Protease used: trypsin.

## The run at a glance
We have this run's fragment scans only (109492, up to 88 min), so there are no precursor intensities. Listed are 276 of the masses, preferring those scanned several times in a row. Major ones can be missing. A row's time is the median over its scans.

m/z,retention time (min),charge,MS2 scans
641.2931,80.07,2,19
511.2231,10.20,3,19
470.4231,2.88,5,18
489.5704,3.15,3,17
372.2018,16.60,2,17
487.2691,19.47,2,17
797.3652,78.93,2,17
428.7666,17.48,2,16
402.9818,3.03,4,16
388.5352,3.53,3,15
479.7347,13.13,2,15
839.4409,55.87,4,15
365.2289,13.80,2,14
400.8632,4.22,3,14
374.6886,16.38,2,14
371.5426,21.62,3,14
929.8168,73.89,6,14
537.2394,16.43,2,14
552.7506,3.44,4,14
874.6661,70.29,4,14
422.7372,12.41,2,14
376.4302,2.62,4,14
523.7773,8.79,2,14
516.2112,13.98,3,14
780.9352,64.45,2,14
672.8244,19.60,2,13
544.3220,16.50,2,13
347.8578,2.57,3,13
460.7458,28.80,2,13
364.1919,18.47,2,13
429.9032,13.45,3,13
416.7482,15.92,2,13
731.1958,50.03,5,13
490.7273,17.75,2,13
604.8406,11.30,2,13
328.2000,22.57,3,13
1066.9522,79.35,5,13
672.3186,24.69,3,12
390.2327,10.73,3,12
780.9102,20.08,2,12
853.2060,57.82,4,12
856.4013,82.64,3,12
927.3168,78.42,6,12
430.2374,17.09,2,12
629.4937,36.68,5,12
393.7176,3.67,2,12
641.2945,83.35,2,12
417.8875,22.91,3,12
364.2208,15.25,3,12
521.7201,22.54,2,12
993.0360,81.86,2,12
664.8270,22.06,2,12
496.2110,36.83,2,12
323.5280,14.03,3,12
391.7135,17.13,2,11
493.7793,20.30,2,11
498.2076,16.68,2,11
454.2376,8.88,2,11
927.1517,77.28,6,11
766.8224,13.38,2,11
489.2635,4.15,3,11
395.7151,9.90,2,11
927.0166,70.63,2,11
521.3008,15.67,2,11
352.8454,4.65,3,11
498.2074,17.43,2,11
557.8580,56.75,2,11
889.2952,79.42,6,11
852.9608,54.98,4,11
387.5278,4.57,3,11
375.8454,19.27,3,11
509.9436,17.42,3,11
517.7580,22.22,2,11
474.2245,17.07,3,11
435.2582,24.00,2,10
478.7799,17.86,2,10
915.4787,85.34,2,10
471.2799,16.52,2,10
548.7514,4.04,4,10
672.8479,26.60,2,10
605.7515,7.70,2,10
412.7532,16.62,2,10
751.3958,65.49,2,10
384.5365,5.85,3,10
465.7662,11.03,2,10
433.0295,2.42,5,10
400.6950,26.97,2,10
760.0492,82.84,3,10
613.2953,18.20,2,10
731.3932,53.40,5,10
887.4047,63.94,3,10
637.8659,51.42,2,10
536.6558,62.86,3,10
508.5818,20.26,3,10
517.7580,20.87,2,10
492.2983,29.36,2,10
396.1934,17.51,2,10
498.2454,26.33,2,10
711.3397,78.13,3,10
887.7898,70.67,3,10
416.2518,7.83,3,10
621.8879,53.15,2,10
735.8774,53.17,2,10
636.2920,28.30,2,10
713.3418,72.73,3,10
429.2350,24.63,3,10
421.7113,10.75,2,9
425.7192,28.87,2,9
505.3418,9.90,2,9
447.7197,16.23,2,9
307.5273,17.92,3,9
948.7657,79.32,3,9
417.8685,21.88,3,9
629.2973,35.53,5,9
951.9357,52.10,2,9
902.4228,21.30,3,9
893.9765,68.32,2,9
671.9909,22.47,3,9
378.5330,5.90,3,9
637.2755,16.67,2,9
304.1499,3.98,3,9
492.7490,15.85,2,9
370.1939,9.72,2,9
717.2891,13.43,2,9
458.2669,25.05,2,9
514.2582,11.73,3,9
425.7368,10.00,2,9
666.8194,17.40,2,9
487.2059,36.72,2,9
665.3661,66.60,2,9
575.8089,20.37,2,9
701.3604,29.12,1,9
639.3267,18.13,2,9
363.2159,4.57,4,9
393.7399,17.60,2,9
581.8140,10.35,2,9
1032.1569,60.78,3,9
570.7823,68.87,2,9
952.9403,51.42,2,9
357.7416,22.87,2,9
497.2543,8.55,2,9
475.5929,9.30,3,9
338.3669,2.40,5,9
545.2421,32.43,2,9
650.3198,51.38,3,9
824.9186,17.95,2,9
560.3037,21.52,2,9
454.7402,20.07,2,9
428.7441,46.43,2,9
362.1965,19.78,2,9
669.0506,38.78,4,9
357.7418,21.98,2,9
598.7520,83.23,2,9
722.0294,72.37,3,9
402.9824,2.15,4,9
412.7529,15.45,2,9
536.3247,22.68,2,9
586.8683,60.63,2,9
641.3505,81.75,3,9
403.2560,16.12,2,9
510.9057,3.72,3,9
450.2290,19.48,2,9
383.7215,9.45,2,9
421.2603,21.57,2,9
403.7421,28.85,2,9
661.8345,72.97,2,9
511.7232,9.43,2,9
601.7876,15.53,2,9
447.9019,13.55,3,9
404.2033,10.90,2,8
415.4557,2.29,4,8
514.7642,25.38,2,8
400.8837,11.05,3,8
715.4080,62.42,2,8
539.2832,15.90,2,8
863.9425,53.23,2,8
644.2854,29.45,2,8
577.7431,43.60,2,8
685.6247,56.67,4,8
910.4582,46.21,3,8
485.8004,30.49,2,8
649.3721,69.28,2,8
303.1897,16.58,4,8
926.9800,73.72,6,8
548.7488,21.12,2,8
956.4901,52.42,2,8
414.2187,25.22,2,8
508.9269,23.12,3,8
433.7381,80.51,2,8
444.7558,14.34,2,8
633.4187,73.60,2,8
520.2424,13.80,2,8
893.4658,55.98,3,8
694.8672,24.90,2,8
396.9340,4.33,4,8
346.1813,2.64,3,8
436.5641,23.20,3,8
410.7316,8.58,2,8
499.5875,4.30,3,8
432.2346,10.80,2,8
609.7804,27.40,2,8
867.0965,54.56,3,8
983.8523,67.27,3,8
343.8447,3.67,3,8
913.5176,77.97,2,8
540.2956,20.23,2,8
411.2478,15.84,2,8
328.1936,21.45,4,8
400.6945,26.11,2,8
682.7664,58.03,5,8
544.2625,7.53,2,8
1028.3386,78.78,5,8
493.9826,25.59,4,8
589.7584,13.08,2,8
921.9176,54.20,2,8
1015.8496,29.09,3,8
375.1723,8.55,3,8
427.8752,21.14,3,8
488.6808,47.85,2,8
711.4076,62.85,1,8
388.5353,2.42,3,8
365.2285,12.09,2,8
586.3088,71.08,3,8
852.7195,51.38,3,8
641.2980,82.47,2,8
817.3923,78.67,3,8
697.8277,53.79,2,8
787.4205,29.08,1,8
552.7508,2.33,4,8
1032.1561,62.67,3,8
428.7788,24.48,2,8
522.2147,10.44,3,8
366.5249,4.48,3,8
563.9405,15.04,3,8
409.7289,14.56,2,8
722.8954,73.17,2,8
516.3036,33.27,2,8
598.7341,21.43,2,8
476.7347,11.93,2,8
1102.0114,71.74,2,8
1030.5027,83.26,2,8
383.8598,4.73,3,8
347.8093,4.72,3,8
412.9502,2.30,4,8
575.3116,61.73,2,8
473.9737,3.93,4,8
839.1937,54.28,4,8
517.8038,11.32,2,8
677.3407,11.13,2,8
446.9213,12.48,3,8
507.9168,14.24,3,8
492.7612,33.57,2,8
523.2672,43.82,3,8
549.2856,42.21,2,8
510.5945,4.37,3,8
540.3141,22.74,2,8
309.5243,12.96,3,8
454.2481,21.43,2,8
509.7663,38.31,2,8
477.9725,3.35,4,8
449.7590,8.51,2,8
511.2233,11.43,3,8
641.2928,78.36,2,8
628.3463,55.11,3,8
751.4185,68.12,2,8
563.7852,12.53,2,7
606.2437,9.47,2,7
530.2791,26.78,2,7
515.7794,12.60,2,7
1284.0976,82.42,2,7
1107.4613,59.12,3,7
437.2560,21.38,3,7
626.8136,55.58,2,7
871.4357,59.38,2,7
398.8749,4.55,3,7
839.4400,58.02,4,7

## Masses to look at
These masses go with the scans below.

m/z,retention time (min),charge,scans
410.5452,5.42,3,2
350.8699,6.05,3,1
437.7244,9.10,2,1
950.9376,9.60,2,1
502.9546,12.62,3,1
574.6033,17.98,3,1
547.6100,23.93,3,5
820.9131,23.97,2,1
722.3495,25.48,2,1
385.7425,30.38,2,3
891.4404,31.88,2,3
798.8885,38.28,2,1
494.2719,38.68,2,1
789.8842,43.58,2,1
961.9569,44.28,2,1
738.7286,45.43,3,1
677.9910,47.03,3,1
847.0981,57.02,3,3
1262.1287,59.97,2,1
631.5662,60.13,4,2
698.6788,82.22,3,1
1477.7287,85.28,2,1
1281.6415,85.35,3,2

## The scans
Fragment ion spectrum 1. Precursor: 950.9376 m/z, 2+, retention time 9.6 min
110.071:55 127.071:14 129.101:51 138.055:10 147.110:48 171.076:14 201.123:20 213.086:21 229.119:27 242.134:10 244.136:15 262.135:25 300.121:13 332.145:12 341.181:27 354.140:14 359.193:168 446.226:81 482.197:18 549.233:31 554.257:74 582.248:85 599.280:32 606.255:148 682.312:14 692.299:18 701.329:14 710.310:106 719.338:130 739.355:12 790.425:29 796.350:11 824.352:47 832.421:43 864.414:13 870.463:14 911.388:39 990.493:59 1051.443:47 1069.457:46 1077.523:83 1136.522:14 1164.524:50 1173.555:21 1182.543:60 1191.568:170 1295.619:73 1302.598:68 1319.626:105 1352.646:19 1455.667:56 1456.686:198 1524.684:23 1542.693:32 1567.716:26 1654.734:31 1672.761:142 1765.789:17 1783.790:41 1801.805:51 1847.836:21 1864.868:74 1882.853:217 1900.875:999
Sequence: VESEHQNSGTILGCSPDK
Estimated confidence: 99%
Lower-ranked matches: n/a
Peak identities: y1 at 147.110, y3 at 359.193, y4 at 446.226, y5 at 549.233, y6 at 606.255, y7 at 719.338, y8 at 832.421, y10 at 990.493, y11 at 1077.523, y12 at 1191.568, y13 at 1319.626, y14 at 1456.686, y16 at 1672.761, y17 at 1801.805, b2 at 229.119, b5 at 582.248, b6 at 710.310, b7 at 824.352, b8 at 911.388, b10 at 1069.457, b11 at 1182.543, b12 at 1295.619, b13 at 1352.646, b14 at 1455.667, b15 at 1542.693, y1-H2O at 129.101, y3-H2O at 341.181, y7-H2O at 701.329, y12-H2O at 1173.555, y13-NH3 at 1302.598, y15-H2O at 1567.716, y16-H2O at 1654.734, y17-H2O at 1783.790, b6-H2O at 692.299, b10-H2O at 1051.443, b11-H2O at 1164.524, b15-H2O at 1524.684, a2 at 201.123, a5 at 554.257, a6 at 682.312, precursor at 1900.875, int PD at 213.086, int SPD at 300.121, int SEH at 354.140, int SEHQ at 482.197, imm(H) at 110.071

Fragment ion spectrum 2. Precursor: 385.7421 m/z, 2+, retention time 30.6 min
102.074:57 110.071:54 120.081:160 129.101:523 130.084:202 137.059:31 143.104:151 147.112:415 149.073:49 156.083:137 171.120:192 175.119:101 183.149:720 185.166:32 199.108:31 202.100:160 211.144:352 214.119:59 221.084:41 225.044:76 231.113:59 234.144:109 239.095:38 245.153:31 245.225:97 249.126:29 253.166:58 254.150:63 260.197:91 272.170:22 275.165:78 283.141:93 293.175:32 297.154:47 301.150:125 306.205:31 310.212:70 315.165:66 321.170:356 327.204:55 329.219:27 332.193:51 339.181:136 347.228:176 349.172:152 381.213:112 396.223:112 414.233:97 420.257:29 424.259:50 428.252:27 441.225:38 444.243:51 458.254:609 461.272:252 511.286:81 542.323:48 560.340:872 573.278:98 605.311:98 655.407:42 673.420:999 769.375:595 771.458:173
Sequence: PLVNSLK
Estimated confidence: 99%
Lower-ranked matches: n/a
Peak identities: y1 at 147.112, y2 at 260.197, y3 at 347.228, y4 at 461.272, y5 at 560.340, y6 at 673.420, b2 at 211.144, b3 at 310.212, b4 at 424.259, b5 at 511.286, y1-H2O at 129.101, y1-NH3 at 130.084, y3-H2O at 329.219, y4-NH3 at 444.243, y6-H2O at 655.407, a2 at 183.149, int VN at 214.119, int VNS-H2O at 283.141, int NSL-H2O at 297.154, int VNS at 301.150, int NSL at 315.165, int LVN at 327.204, int LVNS at 414.233

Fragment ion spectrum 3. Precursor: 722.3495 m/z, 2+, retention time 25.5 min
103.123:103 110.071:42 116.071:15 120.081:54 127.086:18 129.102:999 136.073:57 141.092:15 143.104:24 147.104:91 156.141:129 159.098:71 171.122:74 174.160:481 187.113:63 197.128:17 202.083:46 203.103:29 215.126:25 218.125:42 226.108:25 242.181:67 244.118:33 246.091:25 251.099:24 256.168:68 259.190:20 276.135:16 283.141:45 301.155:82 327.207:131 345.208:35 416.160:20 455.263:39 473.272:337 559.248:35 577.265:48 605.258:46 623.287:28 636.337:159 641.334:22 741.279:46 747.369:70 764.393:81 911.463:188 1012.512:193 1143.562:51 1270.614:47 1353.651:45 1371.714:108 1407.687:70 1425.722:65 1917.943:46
Sequence: VSNMTFQYPGTAK
Estimated confidence: 99%
Lower-ranked matches: n/a
Peak identities: y5 at 473.272, y6 at 636.337, y7 at 764.393, y8 at 911.463, y9 at 1012.512, y10 at 1143.562, b3 at 301.155, y1-H2O at 129.102, y5-H2O at 455.263, y7-NH3 at 747.369, b3-H2O at 283.141, imm(F) at 120.081, imm(Y) at 136.073

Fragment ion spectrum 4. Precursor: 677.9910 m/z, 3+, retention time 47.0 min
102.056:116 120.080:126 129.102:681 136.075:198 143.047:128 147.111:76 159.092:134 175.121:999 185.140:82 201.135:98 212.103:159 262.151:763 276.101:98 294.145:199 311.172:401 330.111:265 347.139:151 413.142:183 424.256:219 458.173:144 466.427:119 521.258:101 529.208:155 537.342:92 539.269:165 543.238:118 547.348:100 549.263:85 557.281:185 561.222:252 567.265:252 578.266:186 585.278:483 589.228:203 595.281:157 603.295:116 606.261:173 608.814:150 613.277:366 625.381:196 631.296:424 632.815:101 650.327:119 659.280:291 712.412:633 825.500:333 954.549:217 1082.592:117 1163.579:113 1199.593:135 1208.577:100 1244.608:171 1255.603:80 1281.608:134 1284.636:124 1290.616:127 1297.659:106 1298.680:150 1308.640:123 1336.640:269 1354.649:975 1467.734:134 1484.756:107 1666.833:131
Sequence: EAM(+15.99)QAWSEQELSSLIHR at M+1
Estimated confidence: 99%
Lower-ranked matches: n/a
Peak identities: y1 at 175.121, y5 at 625.381, y6 at 712.412, y7 at 825.500, y8 at 954.549, y9 at 1082.592, y11 at 1298.680, y12 at 1484.756, y12-NH3 at 1467.734, y14-NH3 at 1666.833, b3-H2O at 330.111, b4-H2O at 458.173, b5-H2O at 529.208, a1 at 102.056, int AM(+15.99)Q at 347.139, imm(W) at 159.092

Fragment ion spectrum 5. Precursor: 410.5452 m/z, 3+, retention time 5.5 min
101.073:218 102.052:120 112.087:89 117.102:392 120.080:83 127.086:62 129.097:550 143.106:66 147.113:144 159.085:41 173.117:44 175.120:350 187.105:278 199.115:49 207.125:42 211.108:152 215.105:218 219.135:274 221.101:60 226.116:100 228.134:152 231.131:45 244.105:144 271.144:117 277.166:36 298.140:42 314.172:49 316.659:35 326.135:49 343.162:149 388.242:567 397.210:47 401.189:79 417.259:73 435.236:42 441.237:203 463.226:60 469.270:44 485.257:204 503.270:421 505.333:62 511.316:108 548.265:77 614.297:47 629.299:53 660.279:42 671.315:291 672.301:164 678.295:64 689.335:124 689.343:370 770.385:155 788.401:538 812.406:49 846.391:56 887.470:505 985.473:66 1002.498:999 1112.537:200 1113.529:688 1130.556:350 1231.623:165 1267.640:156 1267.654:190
Sequence: VQDVVGEN(+0.98)GRR
Estimated confidence: 99%
Lower-ranked matches: n/a
Peak identities: y1 at 175.120, y3 at 388.242, y4 at 503.270, y5++ at 316.659, y6 at 689.335, y7 at 788.401, y8 at 887.470, y9 at 1002.498, y10 at 1130.556, b2 at 228.134, b3 at 343.162, y4-H2O at 485.257, y5-H2O at 614.297, y6-H2O at 671.315, y6-NH3 at 672.301, y7-H2O at 770.385, y8-H2O++ at 435.236, y9-NH3 at 985.473, y10-H2O at 1112.537, y10-NH3 at 1113.529, b2-NH3 at 211.108, b3-NH3 at 326.135, int DV at 215.105, int DVV at 314.172, imm(R-NH3) at 112.087

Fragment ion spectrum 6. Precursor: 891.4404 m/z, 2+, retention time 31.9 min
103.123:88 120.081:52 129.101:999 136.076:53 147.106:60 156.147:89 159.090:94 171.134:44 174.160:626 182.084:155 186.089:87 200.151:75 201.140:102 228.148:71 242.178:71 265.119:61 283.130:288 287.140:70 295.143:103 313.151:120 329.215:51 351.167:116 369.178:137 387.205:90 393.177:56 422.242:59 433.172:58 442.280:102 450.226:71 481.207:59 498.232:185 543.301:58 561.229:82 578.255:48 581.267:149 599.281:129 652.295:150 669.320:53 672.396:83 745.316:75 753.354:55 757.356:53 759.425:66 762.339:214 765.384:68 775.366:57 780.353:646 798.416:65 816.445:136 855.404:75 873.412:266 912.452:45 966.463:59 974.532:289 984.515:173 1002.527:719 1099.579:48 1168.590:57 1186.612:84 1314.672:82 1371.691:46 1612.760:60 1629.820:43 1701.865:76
Sequence: KVTITESGWPSQGQTY
Estimated confidence: 99%
Lower-ranked matches: n/a
Peak identities: y2 at 283.130, y7 at 780.353, b3 at 329.215, b6 at 672.396, b7 at 759.425, b8 at 816.445, b9 at 1002.527, b10 at 1099.579, b11 at 1186.612, b12 at 1314.672, b13 at 1371.691, y2-H2O at 265.119, y3-H2O at 393.177, y5-H2O at 578.255, y7-H2O at 762.339, b9-H2O at 984.515, a9 at 974.532, int PSQ-H2O at 295.143, int PSQ at 313.151, int PSQGQ at 498.232, int PSQGQT at 599.281, imm(Y) at 136.076, imm(W) at 159.090

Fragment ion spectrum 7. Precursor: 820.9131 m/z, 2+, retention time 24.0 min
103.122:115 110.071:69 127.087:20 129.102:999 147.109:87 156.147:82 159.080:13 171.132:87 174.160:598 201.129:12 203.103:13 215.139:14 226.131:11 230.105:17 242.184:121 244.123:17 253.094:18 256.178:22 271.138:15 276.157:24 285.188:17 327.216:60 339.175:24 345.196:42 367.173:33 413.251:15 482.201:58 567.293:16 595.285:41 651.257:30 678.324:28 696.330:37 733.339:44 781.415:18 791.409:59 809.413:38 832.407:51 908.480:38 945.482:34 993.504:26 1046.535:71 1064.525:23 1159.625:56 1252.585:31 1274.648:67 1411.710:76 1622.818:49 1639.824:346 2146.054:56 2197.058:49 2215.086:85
Sequence: TGAHDLTIVNDDLEK
Estimated confidence: 99%
Lower-ranked matches: n/a
Peak identities: y2 at 276.157, y6 at 733.339, y7 at 832.407, y8 at 945.482, y9 at 1046.535, y10 at 1159.625, y11 at 1274.648, y12 at 1411.710, b4 at 367.173, b5 at 482.201, b6 at 595.285, b7 at 696.330, b8 at 809.413, b9 at 908.480, b12 at 1252.585, y1-H2O at 129.102, b7-H2O at 678.324, b8-H2O at 791.409, a4 at 339.175, a6 at 567.293, imm(H) at 110.071

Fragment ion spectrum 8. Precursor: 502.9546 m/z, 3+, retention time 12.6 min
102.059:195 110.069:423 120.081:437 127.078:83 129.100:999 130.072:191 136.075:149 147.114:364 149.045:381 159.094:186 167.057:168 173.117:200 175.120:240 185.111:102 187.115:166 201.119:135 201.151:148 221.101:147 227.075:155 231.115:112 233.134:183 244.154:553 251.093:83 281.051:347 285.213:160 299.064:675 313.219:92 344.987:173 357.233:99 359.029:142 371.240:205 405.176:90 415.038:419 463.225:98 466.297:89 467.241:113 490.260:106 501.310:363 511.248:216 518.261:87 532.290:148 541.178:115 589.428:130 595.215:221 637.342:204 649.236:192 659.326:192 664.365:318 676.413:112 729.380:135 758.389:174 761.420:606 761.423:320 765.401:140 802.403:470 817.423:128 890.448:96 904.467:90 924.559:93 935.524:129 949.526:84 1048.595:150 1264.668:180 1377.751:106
Sequence: KITDLGLQHEPVR at M+1
Estimated confidence: 85%
Lower-ranked matches: n/a
Peak identities: y1 at 175.120, y3 at 371.240, y5 at 637.342, y6 at 765.401, y8 at 935.524, y9 at 1048.595, y11 at 1264.668, y12 at 1377.751, imm(H) at 110.069

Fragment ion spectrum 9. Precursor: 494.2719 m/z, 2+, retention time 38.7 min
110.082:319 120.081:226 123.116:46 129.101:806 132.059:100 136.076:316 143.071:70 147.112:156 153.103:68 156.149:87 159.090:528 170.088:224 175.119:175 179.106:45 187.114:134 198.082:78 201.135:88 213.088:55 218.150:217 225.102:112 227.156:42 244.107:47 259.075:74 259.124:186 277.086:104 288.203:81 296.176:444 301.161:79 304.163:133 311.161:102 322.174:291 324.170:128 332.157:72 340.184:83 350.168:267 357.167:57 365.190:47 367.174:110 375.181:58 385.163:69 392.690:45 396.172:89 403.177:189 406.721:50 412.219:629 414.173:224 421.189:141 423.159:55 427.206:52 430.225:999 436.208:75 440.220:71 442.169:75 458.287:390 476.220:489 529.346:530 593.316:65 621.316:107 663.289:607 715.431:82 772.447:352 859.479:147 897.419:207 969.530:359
Sequence: QSGWAGILR
Estimated confidence: 95%
Lower-ranked matches: n/a
Peak identities: y1 at 175.119, y2 at 288.203, y5 at 529.346, y6 at 715.431, y7 at 772.447, y8 at 859.479, b4-NH3 at 442.169, imm(W) at 159.090

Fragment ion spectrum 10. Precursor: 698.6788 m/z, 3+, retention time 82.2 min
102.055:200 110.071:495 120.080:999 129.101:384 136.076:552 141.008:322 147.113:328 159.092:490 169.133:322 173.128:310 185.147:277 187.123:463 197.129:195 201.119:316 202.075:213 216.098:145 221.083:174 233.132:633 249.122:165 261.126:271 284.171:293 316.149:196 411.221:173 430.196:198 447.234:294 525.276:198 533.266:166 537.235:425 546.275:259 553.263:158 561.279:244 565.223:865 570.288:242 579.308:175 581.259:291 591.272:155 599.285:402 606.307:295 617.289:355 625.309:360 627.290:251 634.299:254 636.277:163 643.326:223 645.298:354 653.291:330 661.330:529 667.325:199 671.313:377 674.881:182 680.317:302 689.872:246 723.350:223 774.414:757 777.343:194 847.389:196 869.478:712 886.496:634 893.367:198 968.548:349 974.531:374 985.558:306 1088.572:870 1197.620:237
Sequence: M(+15.99)LTDLECAINSLIDVYHK
Estimated confidence: 98%
Lower-ranked matches: n/a
Peak identities: y1 at 147.113, y2 at 284.171, y3 at 447.234, y5 at 661.330, y6 at 774.414, y8 at 974.531, y9 at 1088.572, b2 at 261.126, b8 at 893.367, y1-H2O at 129.101, b2-CH4SO at 197.129, a2 at 233.132, imm(E) at 102.055, imm(H) at 110.071, imm(Y) at 136.076

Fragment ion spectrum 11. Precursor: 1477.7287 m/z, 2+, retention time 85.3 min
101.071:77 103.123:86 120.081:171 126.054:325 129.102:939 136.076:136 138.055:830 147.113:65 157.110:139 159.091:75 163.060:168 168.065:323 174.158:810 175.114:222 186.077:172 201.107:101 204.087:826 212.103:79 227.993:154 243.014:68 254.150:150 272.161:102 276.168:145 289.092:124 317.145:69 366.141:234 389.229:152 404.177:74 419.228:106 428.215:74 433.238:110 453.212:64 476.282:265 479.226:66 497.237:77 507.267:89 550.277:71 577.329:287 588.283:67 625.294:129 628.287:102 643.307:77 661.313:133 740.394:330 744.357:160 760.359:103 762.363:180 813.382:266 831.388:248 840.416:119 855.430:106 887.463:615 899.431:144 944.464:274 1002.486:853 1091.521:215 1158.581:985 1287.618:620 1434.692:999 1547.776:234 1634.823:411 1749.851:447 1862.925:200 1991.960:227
Sequence: ALSSSSQTSIEIDSLFEGVDFYTSITR at M+1
Estimated confidence: 99%
Lower-ranked matches: n/a
Peak identities: y2 at 276.168, y4 at 476.282, y5 at 577.329, y6 at 740.394, y7 at 887.463, y8 at 1002.486, y10 at 1158.581, y11 at 1287.618, y12 at 1434.692, y13 at 1547.776, y14 at 1634.823, y15 at 1749.851, y16 at 1862.925, y17 at 1991.960, b3 at 272.161, b7 at 661.313, b8 at 762.363, b11 at 1091.521, y1-H2O at 157.110, b3-H2O at 254.150, b5-H2O at 428.215, b7-H2O at 643.307, b8-H2O at 744.357, b9-H2O at 831.388, b10-H2O at 944.464, int SQT at 317.145, int SSQT at 404.177, imm(Q) at 101.071, imm(F) at 120.081, imm(Y) at 136.076

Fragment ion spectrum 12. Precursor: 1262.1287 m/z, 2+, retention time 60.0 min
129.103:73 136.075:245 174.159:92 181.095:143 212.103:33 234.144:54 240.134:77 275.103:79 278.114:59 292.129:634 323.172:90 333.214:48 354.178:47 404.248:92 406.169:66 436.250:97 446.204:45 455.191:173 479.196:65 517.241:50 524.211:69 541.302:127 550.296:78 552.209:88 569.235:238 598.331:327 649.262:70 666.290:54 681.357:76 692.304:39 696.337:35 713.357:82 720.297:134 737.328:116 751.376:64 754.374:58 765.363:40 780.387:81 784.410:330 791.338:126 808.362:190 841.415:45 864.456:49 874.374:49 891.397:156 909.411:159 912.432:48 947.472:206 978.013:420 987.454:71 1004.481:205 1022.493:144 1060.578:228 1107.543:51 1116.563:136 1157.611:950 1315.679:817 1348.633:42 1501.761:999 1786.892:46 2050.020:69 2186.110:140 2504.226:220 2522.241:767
Sequence: YQYNPAATIWGTPLYWGHAVSK
Estimated confidence: 99%
Lower-ranked matches: n/a
Peak identities: y2 at 234.144, y3 at 333.214, y4 at 404.248, y6 at 598.331, y7 at 784.410, y8 at 947.472, y10 at 1157.611, y12 at 1315.679, y13 at 1501.761, y13++ at 751.376, y18++ at 978.013, y20++ at 1116.563, b2 at 292.129, b3 at 455.191, b4 at 569.235, b5 at 666.290, b6 at 737.328, b7 at 808.362, b8 at 909.411, b9 at 1022.493, y1-H2O at 129.103, b2-NH3 at 275.103, b4-NH3 at 552.209, b5-NH3 at 649.262, b6-NH3 at 720.297, b7-NH3 at 791.338, b8-H2O at 891.397, b9-H2O at 1004.481, b12-H2O at 1348.633, int NP at 212.103, int PAA at 240.134, int YN at 278.114, int NPAA at 354.178, int QYN at 406.169, int YNPA at 446.204, imm(Y) at 136.075

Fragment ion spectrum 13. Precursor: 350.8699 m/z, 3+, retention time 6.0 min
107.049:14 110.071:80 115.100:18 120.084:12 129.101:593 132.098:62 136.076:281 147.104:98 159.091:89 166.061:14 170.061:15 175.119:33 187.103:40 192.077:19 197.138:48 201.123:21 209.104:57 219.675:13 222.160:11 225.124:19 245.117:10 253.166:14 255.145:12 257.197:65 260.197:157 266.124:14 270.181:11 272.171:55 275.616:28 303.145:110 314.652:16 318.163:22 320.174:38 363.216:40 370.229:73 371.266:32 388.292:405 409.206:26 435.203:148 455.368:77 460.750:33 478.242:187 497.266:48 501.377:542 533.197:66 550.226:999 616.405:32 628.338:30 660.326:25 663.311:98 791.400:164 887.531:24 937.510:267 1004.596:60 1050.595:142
Sequence: YDRDLKIK
Estimated confidence: 60%
Lower-ranked matches: YRDDLKIK, probability 40%
Peak identities (best match): y2 at 260.197, y3 at 388.292, y4 at 501.377, y5 at 616.405, y7 at 887.531, b3 at 435.203, b4 at 550.226, b4++ at 275.616, b5 at 663.311, b6 at 791.400, y1-H2O at 129.101, y3-NH3 at 371.266, b4-NH3 at 533.197, precursor at 1050.595, imm(Y) at 136.076

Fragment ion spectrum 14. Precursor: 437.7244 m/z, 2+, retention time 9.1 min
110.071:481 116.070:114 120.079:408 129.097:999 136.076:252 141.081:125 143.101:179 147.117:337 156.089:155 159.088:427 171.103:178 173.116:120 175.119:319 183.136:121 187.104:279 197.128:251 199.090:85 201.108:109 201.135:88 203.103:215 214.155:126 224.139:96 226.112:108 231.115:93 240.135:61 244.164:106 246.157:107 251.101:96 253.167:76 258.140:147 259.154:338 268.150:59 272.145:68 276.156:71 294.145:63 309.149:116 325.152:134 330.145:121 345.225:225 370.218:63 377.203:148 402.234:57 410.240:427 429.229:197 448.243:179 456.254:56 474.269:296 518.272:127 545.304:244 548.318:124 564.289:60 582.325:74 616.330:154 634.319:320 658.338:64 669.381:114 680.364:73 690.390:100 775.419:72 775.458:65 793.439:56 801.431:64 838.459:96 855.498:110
Sequence: (-17.03)-QAFAEVAR
Estimated confidence: 98%
Lower-ranked matches: n/a
Peak identities: y1 at 175.119, y2 at 246.157, y3 at 345.225, y4 at 474.269, y5 at 545.304, b3 at 330.145, y4-H2O at 456.254, imm(F) at 120.079

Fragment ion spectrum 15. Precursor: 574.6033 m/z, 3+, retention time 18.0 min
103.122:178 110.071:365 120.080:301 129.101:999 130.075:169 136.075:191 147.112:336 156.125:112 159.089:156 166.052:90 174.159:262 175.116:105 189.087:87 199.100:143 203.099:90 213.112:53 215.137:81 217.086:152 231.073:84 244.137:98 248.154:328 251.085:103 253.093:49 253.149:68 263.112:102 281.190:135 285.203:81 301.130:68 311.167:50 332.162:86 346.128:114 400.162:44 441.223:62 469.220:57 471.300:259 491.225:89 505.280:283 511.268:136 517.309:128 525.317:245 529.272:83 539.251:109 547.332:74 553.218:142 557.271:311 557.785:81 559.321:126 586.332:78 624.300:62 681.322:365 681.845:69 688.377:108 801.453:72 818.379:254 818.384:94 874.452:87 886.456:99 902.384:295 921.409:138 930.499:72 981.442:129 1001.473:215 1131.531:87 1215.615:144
Sequence: DDQFTLDYHDPAKR at M+1
Estimated confidence: 98%
Lower-ranked matches: n/a
Peak identities: y1 at 175.116, y4 at 471.300, y5 at 586.332, y7 at 886.456, y8 at 1001.473, y9++ at 557.785, y10 at 1215.615, y11++ at 681.845, y2-H2O at 285.203, imm(H) at 110.071, imm(F) at 120.080, imm(Y) at 136.075

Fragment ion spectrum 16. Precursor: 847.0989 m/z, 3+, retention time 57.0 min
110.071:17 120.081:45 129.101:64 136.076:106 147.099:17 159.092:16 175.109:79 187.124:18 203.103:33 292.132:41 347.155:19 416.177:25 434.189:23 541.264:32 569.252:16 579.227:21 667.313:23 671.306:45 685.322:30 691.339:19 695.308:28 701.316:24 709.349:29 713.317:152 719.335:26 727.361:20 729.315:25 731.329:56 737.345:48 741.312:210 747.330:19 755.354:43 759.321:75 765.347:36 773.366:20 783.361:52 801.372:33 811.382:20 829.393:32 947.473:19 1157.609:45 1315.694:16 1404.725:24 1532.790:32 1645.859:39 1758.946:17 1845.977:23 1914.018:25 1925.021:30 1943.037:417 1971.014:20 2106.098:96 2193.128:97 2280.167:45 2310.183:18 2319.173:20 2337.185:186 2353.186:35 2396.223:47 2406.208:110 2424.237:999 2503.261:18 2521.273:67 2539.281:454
Sequence: none found

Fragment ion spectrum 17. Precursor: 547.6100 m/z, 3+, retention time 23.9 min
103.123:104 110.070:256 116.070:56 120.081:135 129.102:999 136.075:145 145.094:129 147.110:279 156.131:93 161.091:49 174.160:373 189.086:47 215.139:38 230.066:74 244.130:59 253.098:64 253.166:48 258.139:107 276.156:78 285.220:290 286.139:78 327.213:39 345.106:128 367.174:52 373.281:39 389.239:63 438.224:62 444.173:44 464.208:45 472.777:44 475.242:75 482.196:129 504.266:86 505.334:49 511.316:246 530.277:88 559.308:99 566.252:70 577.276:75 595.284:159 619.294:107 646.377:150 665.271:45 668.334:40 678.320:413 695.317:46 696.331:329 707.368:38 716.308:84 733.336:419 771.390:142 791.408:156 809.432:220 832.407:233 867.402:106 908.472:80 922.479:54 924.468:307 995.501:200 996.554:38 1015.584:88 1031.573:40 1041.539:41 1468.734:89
Same neutral mass as scan 7, at another charge and at about the same time. Shared peaks include that scan's b4, b5, b6, b7, b9, y2, y6 and y7.
Sequence: TGAHDLTIVNDDLEK
Estimated confidence: 99%
Lower-ranked matches: n/a
Peak identities: y1 at 147.110, y2 at 276.156, y3 at 389.239, y4 at 504.266, y5 at 619.294, y6 at 733.336, y7 at 832.407, b4 at 367.174, b5 at 482.196, b6 at 595.284, b7 at 696.331, b9 at 908.472, y1-H2O at 129.102, y6-NH3 at 716.308, b6-H2O at 577.276, b7-H2O at 678.320, b8-H2O at 791.408, a7 at 668.334, int NDD at 345.106, int VNDD at 444.173, imm(H) at 110.070
Apparently also in the isolation window: VADYSGELLK, 2+, precursor 547.79. Ions: b3 at 286.139, y3 at 373.281, y6 at 646.377, y8 at 924.468, y9 at 995.501

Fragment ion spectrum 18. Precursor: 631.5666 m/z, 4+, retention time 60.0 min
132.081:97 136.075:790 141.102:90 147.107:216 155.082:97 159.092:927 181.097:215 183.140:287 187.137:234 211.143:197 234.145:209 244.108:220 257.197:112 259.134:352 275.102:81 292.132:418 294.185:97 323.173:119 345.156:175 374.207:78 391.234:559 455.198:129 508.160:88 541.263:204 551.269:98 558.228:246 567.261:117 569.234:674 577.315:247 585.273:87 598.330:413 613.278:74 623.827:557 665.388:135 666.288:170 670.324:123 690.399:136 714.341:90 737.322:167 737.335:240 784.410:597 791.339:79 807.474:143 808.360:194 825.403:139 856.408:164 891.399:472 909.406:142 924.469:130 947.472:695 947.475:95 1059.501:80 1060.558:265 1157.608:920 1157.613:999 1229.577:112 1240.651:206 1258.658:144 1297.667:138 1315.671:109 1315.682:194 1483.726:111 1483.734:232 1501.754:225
Same neutral mass as scan 12, at another charge and at about the same time. Recurring here: scan 12's b8, y2, y6, y7, y8, y10, y12 and y13.
Sequence: YQYNPAATIWGTPLYWGHAVSK
Estimated confidence: 99%
Lower-ranked matches: n/a
Peak identities: y2 at 234.145, y6 at 598.330, y7 at 784.410, y8 at 947.472, y9 at 1060.558, y10 at 1157.608, y11 at 1258.658, y12 at 1315.682, y13 at 1501.754, b2 at 292.132, b3 at 455.198, b4 at 569.234, b5 at 666.288, b6 at 737.322, b7 at 808.360, b8 at 909.406, y11-H2O at 1240.651, y12-H2O at 1297.667, y13-H2O at 1483.734, b2-NH3 at 275.102, b7-NH3 at 791.339, b8-H2O at 891.399, int PL at 211.143, int WG at 244.108, int WGT at 345.156, int PLY at 374.207, imm(Y) at 136.075, imm(W) at 159.092

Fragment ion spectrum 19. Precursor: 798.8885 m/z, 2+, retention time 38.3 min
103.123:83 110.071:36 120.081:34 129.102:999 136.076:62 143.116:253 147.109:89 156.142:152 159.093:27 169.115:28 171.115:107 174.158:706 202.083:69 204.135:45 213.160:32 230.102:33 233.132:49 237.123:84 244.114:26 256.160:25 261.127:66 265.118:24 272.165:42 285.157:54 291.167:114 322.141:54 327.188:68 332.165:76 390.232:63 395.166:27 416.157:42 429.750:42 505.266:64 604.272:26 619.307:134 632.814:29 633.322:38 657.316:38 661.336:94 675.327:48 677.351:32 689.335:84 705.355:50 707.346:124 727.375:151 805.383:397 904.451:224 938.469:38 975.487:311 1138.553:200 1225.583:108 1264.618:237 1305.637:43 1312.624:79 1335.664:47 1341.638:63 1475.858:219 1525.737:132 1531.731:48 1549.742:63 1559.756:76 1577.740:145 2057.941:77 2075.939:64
Sequence: GINSSYAVWNDVSGK
Estimated confidence: 99%
Lower-ranked matches: n/a
Peak identities: y2 at 204.135, y3 at 291.167, y4 at 390.232, y5 at 505.266, y6 at 619.307, y7 at 805.383, y8 at 904.451, y9 at 975.487, y10 at 1138.553, y11 at 1225.583, y12 at 1312.624, b2 at 171.115, b3 at 285.157, y1-H2O at 129.102, b6-H2O at 604.272, a2 at 143.116, int SYA at 322.141, int WND at 416.157, imm(Y) at 136.076, imm(W) at 159.093

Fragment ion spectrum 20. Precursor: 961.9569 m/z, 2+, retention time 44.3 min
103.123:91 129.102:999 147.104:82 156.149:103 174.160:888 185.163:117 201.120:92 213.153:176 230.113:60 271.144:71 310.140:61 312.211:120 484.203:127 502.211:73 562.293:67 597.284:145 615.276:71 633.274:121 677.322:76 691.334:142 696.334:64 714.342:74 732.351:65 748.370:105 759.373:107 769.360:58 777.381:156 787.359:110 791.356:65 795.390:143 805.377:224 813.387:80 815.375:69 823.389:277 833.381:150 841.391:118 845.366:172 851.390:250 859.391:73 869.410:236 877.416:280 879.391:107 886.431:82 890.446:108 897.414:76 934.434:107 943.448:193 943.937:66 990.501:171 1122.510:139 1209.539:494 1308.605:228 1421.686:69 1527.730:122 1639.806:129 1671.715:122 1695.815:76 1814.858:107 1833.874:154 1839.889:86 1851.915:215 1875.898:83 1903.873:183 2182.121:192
Sequence: DLDGTLVSSTDAADQTWK
Estimated confidence: 90%
Lower-ranked matches: n/a
Peak identities: y4 at 562.293, y5 at 677.322, y6 at 748.370, y8 at 934.434, y10 at 1122.510, y11 at 1209.539, y12 at 1308.605, y13 at 1421.686, b5 at 502.211, y1-H2O at 129.102, b5-H2O at 484.203, b6-H2O at 597.284, a2 at 201.120

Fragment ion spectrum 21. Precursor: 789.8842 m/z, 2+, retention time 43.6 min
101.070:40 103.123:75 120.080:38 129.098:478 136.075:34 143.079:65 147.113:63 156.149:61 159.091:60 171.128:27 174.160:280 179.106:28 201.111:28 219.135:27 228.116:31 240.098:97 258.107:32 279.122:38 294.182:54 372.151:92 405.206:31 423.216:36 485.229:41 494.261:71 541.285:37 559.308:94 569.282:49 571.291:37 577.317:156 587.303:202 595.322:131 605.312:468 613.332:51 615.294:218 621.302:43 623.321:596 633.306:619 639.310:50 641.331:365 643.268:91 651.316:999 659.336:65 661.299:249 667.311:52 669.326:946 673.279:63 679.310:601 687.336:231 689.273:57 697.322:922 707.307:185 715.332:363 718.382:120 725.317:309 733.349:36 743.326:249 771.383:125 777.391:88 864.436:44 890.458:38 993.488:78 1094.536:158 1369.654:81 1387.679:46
Sequence: (+42.01)-SQNLTEEQIAEFK
Estimated confidence: 99%
Lower-ranked matches: n/a
Peak identities: y1 at 147.113, y2 at 294.182, y3 at 423.216, y4 at 494.261, y7 at 864.436, y8 at 993.488, y9 at 1094.536, b2 at 258.107, b3 at 372.151, b4 at 485.229, b6 at 715.332, y3-H2O at 405.206, y6-NH3 at 718.382, b2-H2O at 240.098, b6-H2O at 697.322, imm(Q) at 101.070, imm(F) at 120.080

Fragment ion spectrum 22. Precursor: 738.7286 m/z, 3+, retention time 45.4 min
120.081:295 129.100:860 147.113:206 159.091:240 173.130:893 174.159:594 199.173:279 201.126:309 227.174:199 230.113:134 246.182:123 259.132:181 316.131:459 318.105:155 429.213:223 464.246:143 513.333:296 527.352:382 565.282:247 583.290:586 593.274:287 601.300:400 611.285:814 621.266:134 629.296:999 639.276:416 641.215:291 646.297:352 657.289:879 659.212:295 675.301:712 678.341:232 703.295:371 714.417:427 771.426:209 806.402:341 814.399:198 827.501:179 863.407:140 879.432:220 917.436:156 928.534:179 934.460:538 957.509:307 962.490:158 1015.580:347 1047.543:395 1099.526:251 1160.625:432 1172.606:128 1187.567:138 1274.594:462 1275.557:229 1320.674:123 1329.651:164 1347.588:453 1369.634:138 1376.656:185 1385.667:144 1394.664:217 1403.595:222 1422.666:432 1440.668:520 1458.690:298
Sequence: ILAGESDQLGDVSTLSNPGIVK at M+1
Estimated confidence: 90%
Lower-ranked matches: n/a
Peak identities: y1 at 147.113, y2 at 246.182, y5 at 513.333, y7 at 714.417, y8 at 827.501, y10 at 1015.580, b2 at 227.174, b8 at 814.399, b11 at 1099.526, b14-NH3 at 1369.634

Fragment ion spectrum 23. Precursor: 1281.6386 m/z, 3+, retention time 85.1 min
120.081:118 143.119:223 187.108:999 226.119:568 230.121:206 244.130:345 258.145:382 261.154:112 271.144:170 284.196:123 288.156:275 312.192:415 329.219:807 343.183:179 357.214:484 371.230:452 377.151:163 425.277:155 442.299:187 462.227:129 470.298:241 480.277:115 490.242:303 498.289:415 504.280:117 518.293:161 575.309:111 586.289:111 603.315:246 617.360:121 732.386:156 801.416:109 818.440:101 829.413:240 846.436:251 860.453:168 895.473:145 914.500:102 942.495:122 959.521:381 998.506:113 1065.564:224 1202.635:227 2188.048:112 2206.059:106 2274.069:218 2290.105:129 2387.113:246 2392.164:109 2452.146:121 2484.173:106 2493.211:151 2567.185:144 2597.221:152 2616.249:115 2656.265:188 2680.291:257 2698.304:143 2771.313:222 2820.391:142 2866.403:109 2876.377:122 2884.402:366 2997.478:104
Sequence: VSGILFDNIIDYTTYFGTNTEYIHGIHM(+15.99)LPLTPA
Estimated confidence: 98%
Lower-ranked matches: n/a
Peak identities: y3 at 288.156, y5 at 498.289, y8 at 895.473, y11 at 1202.635, y21 at 2392.164, y22 at 2493.211, y23 at 2656.265, y24 at 2771.313, y25 at 2884.402, y26 at 2997.478, b2 at 187.108, b3 at 244.130, b4 at 357.214, b5 at 470.298, b6 at 617.360, b7 at 732.386, b8 at 846.436, b9 at 959.521, y5-H2O at 480.277, y25-CH4SO at 2820.391, y25-H2O at 2866.403, b3-H2O at 226.119, b8-NH3 at 829.413, b9-NH3 at 942.495, a4 at 329.219, a5 at 442.299, a8 at 818.440, int SGI at 258.145, int GIL at 284.196, int PLT at 312.192, int SGIL at 371.230, int LPLT at 425.277, imm(F) at 120.081

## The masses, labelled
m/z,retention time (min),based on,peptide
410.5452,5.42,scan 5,VQDVVGEN(+0.98)GRR
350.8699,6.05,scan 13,YDRDLKIK (uncertain)
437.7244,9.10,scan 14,(-17.03)-QAFAEVAR
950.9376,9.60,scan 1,VESEHQNSGTILGCSPDK
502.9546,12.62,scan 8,KITDLGLQHEPVR at M+1
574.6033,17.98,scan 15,DDQFTLDYHDPAKR at M+1
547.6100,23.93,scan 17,TGAHDLTIVNDDLEK
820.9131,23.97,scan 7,TGAHDLTIVNDDLEK
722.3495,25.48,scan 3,VSNMTFQYPGTAK
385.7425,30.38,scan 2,PLVNSLK
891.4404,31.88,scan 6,KVTITESGWPSQGQTY
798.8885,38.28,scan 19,GINSSYAVWNDVSGK
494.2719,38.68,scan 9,QSGWAGILR
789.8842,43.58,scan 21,(+42.01)-SQNLTEEQIAEFK
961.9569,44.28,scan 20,DLDGTLVSSTDAADQTWK
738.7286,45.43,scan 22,ILAGESDQLGDVSTLSNPGIVK at M+1
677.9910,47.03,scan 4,EAM(+15.99)QAWSEQELSSLIHR at M+1
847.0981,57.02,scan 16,no label
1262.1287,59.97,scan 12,YQYNPAATIWGTPLYWGHAVSK
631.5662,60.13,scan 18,YQYNPAATIWGTPLYWGHAVSK
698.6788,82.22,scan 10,M(+15.99)LTDLECAINSLIDVYHK
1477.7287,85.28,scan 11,ALSSSSQTSIEIDSLFEGVDFYTSITR at M+1
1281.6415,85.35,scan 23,VSGILFDNIIDYTTYFGTNTEYIHGIHM(+15.99)LPLTPA